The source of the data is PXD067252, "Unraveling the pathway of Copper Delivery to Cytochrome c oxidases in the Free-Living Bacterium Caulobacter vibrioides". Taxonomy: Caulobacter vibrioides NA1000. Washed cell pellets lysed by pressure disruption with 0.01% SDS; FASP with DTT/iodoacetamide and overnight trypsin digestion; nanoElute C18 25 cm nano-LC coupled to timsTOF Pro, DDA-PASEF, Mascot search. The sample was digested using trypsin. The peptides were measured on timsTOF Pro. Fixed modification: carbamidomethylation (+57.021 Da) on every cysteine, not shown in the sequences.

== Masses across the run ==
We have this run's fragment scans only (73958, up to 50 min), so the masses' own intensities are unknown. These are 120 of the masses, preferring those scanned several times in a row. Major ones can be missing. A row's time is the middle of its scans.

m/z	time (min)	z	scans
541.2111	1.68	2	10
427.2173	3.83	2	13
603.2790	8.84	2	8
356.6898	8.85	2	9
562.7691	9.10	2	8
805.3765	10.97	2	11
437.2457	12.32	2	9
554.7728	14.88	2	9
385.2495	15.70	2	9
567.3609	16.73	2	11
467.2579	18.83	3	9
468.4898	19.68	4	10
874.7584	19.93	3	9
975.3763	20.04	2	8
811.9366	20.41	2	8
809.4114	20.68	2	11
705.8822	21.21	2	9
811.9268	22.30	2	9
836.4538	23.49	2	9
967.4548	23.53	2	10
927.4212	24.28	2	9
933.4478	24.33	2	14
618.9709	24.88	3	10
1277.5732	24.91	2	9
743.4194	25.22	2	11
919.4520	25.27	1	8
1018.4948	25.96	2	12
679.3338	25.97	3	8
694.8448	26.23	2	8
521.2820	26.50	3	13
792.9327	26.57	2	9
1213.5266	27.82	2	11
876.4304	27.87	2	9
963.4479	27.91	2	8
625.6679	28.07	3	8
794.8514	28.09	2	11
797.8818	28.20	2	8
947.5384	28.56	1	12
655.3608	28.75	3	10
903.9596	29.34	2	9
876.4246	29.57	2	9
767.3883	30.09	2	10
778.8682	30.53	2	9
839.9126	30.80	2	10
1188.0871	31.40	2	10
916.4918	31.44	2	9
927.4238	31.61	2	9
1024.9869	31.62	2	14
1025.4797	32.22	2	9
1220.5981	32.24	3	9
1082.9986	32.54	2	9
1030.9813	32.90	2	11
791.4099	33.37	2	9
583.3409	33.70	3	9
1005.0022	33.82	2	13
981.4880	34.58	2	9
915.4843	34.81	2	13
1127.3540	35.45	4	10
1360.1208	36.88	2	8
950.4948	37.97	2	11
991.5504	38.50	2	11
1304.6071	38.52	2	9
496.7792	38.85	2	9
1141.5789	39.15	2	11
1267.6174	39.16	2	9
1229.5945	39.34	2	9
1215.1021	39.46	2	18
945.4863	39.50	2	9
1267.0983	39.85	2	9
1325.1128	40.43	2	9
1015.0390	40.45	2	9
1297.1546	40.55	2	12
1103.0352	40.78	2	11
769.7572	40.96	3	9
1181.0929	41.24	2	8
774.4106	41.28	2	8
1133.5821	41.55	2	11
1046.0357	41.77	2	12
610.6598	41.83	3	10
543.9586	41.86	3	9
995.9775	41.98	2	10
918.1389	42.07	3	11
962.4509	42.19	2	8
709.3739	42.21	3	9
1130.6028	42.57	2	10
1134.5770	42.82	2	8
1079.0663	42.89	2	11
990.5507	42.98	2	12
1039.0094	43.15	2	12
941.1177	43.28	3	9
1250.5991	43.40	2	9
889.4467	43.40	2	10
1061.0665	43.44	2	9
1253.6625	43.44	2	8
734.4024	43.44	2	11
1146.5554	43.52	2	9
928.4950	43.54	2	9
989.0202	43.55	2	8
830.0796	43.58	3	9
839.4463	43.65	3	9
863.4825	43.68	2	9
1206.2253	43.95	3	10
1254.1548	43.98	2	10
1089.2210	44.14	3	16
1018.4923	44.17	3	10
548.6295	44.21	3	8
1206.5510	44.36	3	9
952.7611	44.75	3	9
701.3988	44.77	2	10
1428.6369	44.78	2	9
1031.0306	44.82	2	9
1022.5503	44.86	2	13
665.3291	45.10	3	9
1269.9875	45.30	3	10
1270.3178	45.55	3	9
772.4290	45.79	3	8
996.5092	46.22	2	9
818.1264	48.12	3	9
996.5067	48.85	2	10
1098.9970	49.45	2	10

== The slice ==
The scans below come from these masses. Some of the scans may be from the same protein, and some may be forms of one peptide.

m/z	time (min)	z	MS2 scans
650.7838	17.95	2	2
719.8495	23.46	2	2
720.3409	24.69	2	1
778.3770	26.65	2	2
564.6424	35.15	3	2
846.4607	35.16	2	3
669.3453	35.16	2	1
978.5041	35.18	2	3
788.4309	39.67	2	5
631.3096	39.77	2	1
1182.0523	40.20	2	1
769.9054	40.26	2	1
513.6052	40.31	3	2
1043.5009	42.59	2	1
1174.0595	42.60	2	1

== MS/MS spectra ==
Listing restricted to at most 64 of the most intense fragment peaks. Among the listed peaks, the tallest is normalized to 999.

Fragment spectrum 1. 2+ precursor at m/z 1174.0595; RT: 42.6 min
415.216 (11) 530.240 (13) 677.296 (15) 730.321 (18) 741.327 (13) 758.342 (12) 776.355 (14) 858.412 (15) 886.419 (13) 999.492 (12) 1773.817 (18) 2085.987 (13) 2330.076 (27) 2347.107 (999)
Hits: {"NFAQDTVVCAEILGVEADMHK": "high, 90%"}
Matched peaks: 415.216: y3, 530.240: y4, 730.321: y6, 886.419: y8, 999.492: y9, 2085.987: y19, 677.296: b6, 776.355: b7, 758.342: b7-H2O, 858.412: b8-NH3, 2347.107: precursor

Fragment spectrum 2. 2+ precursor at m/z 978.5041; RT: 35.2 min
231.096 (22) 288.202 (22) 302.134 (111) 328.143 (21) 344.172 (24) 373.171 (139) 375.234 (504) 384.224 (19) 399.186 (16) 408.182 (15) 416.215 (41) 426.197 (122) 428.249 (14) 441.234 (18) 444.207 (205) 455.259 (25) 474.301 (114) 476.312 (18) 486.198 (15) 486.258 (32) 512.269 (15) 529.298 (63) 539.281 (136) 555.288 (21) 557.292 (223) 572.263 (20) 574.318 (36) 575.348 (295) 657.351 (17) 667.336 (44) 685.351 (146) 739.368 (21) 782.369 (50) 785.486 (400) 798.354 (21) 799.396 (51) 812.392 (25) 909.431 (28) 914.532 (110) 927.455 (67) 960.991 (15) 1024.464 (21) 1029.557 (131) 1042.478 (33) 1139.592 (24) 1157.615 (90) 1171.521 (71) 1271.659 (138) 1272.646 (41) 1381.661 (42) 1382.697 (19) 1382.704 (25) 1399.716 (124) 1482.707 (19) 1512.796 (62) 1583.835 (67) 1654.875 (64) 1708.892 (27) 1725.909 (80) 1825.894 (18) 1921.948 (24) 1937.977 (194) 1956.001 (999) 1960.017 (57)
Hits: {"TEAAALQNQDEPITVSIR": "very high, 99%"}
Matched peaks: 288.202: y2, 375.234: y3, 474.301: y4, 575.348: y5, 785.486: y7, 914.532: y8, 1029.557: y9, 1157.615: y10, 1271.659: y11, 1399.716: y12, 1512.796: y13, 1583.835: y14, 1654.875: y15, 1725.909: y16, 231.096: b2, 302.134: b3, 373.171: b4, 444.207: b5, 557.292: b6, 685.351: b7, 799.396: b8, 927.455: b9, 1042.478: b10, 1171.521: b11, 1381.661: b13, 1482.707: b14, 1382.697: y12-NH3, 1708.892: y16-NH3, 426.197: b5-H2O, 539.281: b6-H2O, 667.336: b7-H2O, 782.369: b8-NH3, 1024.464: b10-H2O, 416.215: a5, 529.298: a6, 1956.001: precursor, 384.224: int AALQ, 441.234: int EPIT

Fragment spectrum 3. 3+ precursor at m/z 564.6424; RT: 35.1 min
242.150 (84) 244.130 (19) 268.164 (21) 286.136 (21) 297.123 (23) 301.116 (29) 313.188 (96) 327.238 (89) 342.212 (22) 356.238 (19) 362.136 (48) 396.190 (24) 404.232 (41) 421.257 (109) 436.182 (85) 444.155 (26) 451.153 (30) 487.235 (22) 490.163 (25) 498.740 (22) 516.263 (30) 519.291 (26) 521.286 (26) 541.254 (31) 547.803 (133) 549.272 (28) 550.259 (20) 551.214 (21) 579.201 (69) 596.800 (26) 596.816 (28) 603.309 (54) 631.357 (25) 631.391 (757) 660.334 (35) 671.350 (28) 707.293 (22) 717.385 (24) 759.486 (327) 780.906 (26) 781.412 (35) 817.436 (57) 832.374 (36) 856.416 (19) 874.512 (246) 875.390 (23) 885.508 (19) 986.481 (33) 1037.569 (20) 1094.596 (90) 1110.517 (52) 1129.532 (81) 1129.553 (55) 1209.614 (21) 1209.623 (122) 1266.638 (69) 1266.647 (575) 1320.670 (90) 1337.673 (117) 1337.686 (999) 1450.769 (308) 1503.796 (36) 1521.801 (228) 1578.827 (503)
Hits: {"IGAIAGDGYDKPIFVR": "very high, 99%"}
Matched peaks: 421.257: y3, 631.391: y5, 759.486: y6, 874.512: y7, 1037.569: y8, 519.291: y8++, 1094.596: y9, 547.803: y9++, 1209.623: y10, 1266.647: y11, 1337.686: y12, 1450.769: y13, 1521.801: y14, 1578.827: y15, 242.150: b3, 404.232: y3-NH3, 596.800: y10-NH3++, 660.334: y12-H2O++, 1503.796: y14-H2O, 780.906: y15-H2O++, 244.130: int DK, 301.116: int AGDG, 313.188: int GAIA, 781.412: y15-H2O++ M+1

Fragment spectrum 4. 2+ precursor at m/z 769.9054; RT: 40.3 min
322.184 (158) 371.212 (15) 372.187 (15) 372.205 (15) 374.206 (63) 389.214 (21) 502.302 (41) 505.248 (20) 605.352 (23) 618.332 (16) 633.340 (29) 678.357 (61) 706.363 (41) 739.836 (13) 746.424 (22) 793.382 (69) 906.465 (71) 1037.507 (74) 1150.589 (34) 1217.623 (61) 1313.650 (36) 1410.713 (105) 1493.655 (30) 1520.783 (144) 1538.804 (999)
Hits: {"KPYLMIDAVADFR": "very high, 99%"}
Matched peaks: 322.184: y2, 678.357: y6, 793.382: y7, 906.465: y8, 1037.507: y9, 1150.589: y10, 1313.650: y11, 1410.713: y12, 389.214: b3, 502.302: b4, 633.340: b5, 746.424: b6, 1217.623: b11, 371.212: b3-H2O, 372.187: b3-NH3, 1538.804: precursor, 374.206: int PYL, 505.248: int PYLM, 618.332: int PYLMI

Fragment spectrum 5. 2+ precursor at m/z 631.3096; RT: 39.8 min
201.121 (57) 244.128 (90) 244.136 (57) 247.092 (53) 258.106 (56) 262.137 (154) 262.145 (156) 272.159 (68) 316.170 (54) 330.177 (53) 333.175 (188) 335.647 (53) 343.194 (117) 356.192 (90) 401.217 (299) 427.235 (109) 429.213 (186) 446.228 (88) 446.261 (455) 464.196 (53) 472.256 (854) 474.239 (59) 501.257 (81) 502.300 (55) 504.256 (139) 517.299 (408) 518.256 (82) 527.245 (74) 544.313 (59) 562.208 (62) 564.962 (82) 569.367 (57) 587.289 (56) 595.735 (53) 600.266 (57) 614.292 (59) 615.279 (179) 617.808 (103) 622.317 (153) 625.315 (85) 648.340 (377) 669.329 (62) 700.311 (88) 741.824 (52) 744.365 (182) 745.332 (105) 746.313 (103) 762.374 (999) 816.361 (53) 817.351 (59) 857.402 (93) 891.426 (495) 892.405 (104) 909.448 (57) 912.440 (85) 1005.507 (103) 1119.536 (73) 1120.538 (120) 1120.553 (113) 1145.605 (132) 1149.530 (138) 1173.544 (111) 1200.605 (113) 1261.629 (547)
Hits: {"AAD[Dehydrated]IFNMALADK": "very low, 30%", "something unlisted": "moderate, 70%"}
Matched peaks: 262.137: y2, 333.175: y3, 446.261: y4, 517.299: y5, 648.340: y6, 762.374: y7, 909.448: y8, 1119.536: y10, 614.292: b6, 745.332: b7, 816.361: b8, 244.128: y2-H2O, 744.365: y7-H2O, 891.426: y8-H2O, 446.228: y8-H2O++, 1005.507: y9-NH3, 1173.544: y11-NH3, 587.289: y11-NH3++, 912.440: b9-NH3, 622.317: precursor-H2O++, 1261.629: precursor, 316.170: int MAL, 429.213: int AD[Dehydrated]IF, 464.196: int FNMA

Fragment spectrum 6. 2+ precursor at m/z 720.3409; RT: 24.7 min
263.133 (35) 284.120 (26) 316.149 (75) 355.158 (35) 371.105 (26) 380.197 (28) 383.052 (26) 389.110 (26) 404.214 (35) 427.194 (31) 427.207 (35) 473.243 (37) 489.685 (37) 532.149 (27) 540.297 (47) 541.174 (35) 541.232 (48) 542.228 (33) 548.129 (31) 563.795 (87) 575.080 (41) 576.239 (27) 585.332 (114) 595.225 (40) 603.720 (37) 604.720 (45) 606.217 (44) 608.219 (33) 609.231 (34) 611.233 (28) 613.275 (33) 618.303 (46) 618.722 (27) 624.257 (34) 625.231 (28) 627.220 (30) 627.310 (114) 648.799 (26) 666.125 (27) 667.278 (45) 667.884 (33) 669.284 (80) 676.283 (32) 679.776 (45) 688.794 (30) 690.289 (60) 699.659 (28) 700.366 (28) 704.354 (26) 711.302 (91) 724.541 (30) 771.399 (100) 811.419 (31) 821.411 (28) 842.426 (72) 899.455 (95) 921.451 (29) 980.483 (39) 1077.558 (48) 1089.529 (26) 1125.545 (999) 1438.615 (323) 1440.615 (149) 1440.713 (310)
Hits: {"DAQPEGAADLRPAQ[Deamidated]": "very high, 98%"}
Matched peaks: 316.149: y3, 585.332: y5, 700.366: y6, 771.399: y7, 842.426: y8, 899.455: y9, 1125.545: y11, 627.310: y12++, 541.232: b5, 669.284: b7, 618.303: y12-H2O++, 355.158: int QPE

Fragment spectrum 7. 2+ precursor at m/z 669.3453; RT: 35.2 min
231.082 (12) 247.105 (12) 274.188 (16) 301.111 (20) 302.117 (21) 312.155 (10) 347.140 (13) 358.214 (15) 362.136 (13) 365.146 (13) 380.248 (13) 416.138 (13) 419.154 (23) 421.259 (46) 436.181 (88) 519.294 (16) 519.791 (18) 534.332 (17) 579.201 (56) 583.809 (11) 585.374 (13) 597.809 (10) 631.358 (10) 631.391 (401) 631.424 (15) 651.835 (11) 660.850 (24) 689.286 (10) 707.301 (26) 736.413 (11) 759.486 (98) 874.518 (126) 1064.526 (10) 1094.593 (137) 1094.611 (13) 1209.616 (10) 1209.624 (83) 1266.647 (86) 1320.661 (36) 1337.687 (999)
Compared with scan 3, this peptide measures about 354.23 Da lighter. The peaks in common include that scan's y3, y5, y6, y7, y8++, y9, y10 and y11.
Hits: {"AGDGYDKPIFVR": "very high, 99%"}
Matched peaks: 274.188: y2, 421.259: y3, 534.332: y4, 631.391: y5, 759.486: y6, 380.248: y6++, 874.518: y7, 519.294: y8++, 1094.593: y9, 1209.624: y10, 1266.647: y11, 301.111: b4, 579.201: b6, 707.301: b7, 689.286: b7-H2O, 1337.687: precursor, 358.214: int PIF, 519.791: y8++ M+1

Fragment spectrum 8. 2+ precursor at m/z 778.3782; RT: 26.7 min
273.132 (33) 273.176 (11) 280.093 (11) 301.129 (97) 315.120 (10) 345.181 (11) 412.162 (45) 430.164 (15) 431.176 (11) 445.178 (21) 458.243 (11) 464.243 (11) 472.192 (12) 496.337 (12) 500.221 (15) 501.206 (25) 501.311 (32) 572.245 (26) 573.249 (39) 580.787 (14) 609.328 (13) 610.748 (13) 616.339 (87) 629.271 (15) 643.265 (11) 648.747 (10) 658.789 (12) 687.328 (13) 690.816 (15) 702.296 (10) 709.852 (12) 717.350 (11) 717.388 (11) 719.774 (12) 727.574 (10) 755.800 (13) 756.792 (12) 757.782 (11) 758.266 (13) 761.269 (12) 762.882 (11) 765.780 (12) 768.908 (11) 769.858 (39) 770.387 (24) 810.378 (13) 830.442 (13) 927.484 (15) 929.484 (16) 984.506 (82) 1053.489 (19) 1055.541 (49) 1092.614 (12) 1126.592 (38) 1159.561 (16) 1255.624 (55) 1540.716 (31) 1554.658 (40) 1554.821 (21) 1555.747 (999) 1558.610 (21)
Hits: {"HYQ[Deamidated]AAGPVDDNVLR": "very high, 99%"}
Matched peaks: 501.311: y4, 616.339: y5, 830.442: y7, 927.484: y8, 464.243: y8++, 984.506: y9, 1055.541: y10, 1126.592: y11, 1255.624: y12, 709.852: y13++, 301.129: b2, 430.164: b3, 501.206: b4, 572.245: b5, 629.271: b6, 412.162: b3-H2O, 273.132: a2, 769.858: precursor-NH3++, 1555.747: precursor

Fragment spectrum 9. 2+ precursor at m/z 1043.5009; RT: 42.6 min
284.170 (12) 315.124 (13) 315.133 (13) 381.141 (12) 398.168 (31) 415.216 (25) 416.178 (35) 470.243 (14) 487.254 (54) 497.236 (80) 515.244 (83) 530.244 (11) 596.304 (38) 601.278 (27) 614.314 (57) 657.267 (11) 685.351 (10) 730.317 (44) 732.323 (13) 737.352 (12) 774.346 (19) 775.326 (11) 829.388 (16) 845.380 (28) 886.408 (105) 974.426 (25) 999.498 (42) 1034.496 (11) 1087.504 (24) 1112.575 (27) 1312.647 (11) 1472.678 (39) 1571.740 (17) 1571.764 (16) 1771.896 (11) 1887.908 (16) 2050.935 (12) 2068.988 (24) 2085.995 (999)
Relative to scan 1, the neutral mass is about 261.12 Da lighter. The peaks in common include that scan's y3, y4, y6, y8 and y9. Moved by the same mass: that scan's b6 to 416.178 (b4 here), b7 to 515.244 (b5 here).
Hits: {"AQDTVVCAEILGVEADMHK": "very high, 99%"}
Matched peaks: 284.170: y2, 415.216: y3, 530.244: y4, 601.278: y5, 730.317: y6, 829.388: y7, 886.408: y8, 999.498: y9, 1112.575: y10, 1312.647: y12, 1472.678: y13, 1571.764: y14, 1771.896: y16, 315.133: b3, 416.178: b4, 515.244: b5, 614.314: b6, 774.346: b7, 845.380: b8, 974.426: b9, 1087.504: b10, 398.168: b4-H2O, 497.236: b5-H2O, 596.304: b6-H2O, 487.254: a5, 1034.496: precursor-H2O++, 2085.995: precursor

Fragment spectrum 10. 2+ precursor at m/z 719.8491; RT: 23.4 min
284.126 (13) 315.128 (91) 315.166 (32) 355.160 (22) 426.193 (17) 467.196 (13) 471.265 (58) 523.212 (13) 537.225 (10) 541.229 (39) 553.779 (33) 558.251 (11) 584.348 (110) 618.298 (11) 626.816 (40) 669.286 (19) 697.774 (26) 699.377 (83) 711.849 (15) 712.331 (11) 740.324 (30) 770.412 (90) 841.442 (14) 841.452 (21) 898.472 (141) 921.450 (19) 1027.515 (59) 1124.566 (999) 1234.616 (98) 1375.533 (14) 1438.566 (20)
Compared with scan 6, the neutral mass is about 0.98 Da lighter. Shared peaks include scan 6's b5 and b7. Shifted by that mass: scan 6's y3 to 315.166, y5 to 584.348, y6 to 699.377, y7 to 770.412, y8 to 841.452.
Hits: {"DAQPEGAADLRPAQ": "very high, 99%"}
Matched peaks: 315.166: y3, 471.265: y4, 584.348: y5, 699.377: y6, 770.412: y7, 841.452: y8, 898.472: y9, 1027.515: y10, 1124.566: y11, 626.816: y12++, 315.128: b3, 541.229: b5, 669.286: b7, 740.324: b8, 553.779: y11-H2O++, 1234.616: y12-H2O, 618.298: y12-NH3++, 523.212: b5-H2O, 284.126: int PEG, 355.160: int QPE

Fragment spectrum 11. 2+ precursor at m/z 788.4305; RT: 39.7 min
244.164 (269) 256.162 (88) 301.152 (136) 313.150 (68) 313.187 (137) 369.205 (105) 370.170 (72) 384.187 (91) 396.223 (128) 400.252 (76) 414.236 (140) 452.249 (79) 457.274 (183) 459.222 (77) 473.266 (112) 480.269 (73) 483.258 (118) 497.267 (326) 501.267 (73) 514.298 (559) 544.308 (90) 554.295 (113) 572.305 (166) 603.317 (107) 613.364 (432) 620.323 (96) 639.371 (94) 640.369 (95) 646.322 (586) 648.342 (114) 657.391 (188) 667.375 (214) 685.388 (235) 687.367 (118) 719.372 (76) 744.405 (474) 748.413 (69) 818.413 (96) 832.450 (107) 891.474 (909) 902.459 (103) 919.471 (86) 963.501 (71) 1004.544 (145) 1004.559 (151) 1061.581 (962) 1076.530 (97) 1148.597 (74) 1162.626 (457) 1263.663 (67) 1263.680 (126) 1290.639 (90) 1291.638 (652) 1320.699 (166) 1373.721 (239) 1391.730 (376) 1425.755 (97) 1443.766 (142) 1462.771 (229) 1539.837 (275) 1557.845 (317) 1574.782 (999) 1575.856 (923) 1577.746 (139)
Hits: {"IAAGTTGLFMVGGGVPK": "very high, 99%"}
Matched peaks: 244.164: y2, 400.252: y4, 457.274: y5, 514.298: y6, 613.364: y7, 744.405: y8, 891.474: y9, 1004.559: y10, 1061.581: y11, 1162.626: y12, 1263.680: y13, 1320.699: y14, 1391.730: y15, 1462.771: y16, 256.162: b3, 313.187: b4, 414.236: b5, 572.305: b7, 685.388: b8, 832.450: b9, 963.501: b10, 1373.721: y15-H2O, 687.367: y15-H2O++, 396.223: b5-H2O, 497.267: b6-H2O, 554.295: b7-H2O, 667.375: b8-H2O, 544.308: a7, 657.391: a8, 1575.856: precursor, 301.152: int AAGT

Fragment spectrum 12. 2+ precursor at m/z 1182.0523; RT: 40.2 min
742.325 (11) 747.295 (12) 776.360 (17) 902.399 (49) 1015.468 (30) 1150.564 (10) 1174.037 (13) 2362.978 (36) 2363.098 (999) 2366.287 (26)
Compared with scan 1, this peptide measures about 15.99 Da heavier. Recurring here: that scan's b7. Moved by the same mass: scan 1's y8 to 902.399, y9 to 1015.468.
Hits: {"NFAQDTVVCAEILGVEADM[Oxidation]HK": "low, 60%", "something unlisted": "low, 40%"}
Matched peaks: 902.399: y8, 1015.468: y9, 776.360: b7, 2363.098: precursor

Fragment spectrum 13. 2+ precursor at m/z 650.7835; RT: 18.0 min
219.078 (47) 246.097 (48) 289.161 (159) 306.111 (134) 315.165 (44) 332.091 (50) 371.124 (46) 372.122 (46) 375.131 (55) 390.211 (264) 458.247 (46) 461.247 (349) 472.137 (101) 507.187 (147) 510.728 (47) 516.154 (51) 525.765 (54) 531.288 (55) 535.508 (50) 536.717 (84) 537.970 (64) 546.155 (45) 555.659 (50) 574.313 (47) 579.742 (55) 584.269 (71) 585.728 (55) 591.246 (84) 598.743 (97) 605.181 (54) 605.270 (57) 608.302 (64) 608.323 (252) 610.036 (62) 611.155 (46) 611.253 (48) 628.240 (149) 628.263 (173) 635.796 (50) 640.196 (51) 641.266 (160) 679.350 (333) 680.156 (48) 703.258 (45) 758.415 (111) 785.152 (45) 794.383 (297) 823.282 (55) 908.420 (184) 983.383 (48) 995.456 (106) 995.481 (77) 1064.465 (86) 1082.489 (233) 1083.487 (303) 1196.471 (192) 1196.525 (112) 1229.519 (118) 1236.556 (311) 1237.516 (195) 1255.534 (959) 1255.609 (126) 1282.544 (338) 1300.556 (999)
Hits: {"AM[Oxidation]SSNDAFATGGR": "very high, 99%"}
Matched peaks: 289.161: y3, 390.211: y4, 461.247: y5, 608.323: y6, 679.350: y7, 794.383: y8, 908.420: y9, 995.456: y10, 1082.489: y11, 1229.519: y12, 219.078: b2, 306.111: b3, 507.187: b5, 1064.465: y11-H2O, 375.131: b4-H2O, 605.181: b6-NH3, 823.282: b8-NH3, 1300.556: precursor, 1083.487: y11 M+1

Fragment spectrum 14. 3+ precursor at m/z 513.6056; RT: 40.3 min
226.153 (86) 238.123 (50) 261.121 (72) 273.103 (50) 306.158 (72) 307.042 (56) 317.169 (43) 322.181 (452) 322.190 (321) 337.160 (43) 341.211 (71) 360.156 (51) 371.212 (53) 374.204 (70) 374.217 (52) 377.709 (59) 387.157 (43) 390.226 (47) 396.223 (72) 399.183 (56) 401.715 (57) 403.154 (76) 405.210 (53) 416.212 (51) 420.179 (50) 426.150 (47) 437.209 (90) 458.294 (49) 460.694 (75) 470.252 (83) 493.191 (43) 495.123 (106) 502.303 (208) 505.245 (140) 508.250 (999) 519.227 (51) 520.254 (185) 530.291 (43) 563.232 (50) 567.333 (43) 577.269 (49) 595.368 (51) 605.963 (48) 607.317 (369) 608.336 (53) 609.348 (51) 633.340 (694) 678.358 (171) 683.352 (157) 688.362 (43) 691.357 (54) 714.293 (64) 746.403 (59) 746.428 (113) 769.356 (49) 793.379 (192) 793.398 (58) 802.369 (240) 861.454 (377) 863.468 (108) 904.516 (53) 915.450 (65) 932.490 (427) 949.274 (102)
The same neutral mass as scan 4, in a different charge state and at about the same time. Recurring here: scan 4's b4, b5, b6, y2, y6 and y7.
Hits: {"KPYLMIDAVADFR": "very high, 99%"}
Matched peaks: 322.190: y2, 437.209: y3, 508.250: y4, 607.317: y5, 678.358: y6, 793.379: y7, 226.153: b2, 502.303: b4, 633.340: b5, 317.169: b5++, 746.428: b6, 861.454: b7, 932.490: b8, 420.179: y3-NH3, 371.212: b3-H2O, 915.450: b8-NH3, 261.121: int PY, 360.156: int MID, 374.204: int PYL, 505.245: int PYLM

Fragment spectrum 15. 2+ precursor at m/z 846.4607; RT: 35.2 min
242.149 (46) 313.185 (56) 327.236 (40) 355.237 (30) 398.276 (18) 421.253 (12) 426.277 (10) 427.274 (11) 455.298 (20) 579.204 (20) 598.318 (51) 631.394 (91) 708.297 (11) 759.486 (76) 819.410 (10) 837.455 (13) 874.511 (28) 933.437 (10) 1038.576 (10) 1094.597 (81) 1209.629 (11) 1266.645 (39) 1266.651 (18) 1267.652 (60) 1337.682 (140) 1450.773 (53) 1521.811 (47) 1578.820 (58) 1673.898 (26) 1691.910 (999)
Same neutral mass as scan 3, in a different charge state and at about the same time. Shared peaks include that scan's y7, y9, y10, y11, y12, y13, y14 and y15.
Hits: {"IGAIAGDGYDKPIFVR": "very high, 99%"}
Matched peaks: 421.253: y3, 631.394: y5, 759.486: y6, 874.511: y7, 1094.597: y9, 1209.629: y10, 1266.645: y11, 1337.682: y12, 1450.773: y13, 1521.811: y14, 1578.820: y15, 242.149: b3, 355.237: b4, 426.277: b5, 598.318: b7, 933.437: b10, 327.236: a4, 398.276: a5, 837.455: precursor-H2O++, 1691.910: precursor, 313.185: int GAIA, 1267.652: y11 M+1

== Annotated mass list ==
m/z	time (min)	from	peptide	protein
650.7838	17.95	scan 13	AM[Oxidation]SSNDAFATGGR	tolR
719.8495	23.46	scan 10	DAQPEGAADLRPAQ	tolR
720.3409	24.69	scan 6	DAQPEGAADLRPAQ[Deamidated]	tolR
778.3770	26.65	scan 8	HYQ[Deamidated]AAGPVDDNVLR	CC_0359
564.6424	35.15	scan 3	IGAIAGDGYDKPIFVR	tolR
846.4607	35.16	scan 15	IGAIAGDGYDKPIFVR	tolR
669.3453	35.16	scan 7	AGDGYDKPIFVR	tolR
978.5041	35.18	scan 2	TEAAALQNQDEPITVSIR	tolR
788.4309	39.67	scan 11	IAAGTTGLFMVGGGVPK	CC_0359
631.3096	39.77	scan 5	AAD[Dehydrated]IFNMALADK (only a guess)	CC_0359, if the peptide is right
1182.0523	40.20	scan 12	NFAQDTVVCAEILGVEADM[Oxidation]HK (uncertain)	CC_0359, if the peptide is right
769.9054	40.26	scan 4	KPYLMIDAVADFR	CC_0359
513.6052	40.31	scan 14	KPYLMIDAVADFR	CC_0359
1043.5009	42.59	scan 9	AQDTVVCAEILGVEADMHK	CC_0359
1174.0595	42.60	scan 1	NFAQDTVVCAEILGVEADMHK	CC_0359

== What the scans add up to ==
- Scans 1, 4, 8, 9, 11 and 14: 5 peptides of Deoxyhypusine synthase-like protein (CC_0359, Q9AB72). These scans cover residues 129-142, 239-251 and 258-295 of its 367 residues. Scans 5 and 12 may belong here too.
- Scans 2, 3, 6, 7, 10, 13 and 15: 5 peptides of TolR protein (tolR, A0A0H3CEM6). These scans cover residues 2-14, 64-81, 102-117 and 159-172 of its 172 residues.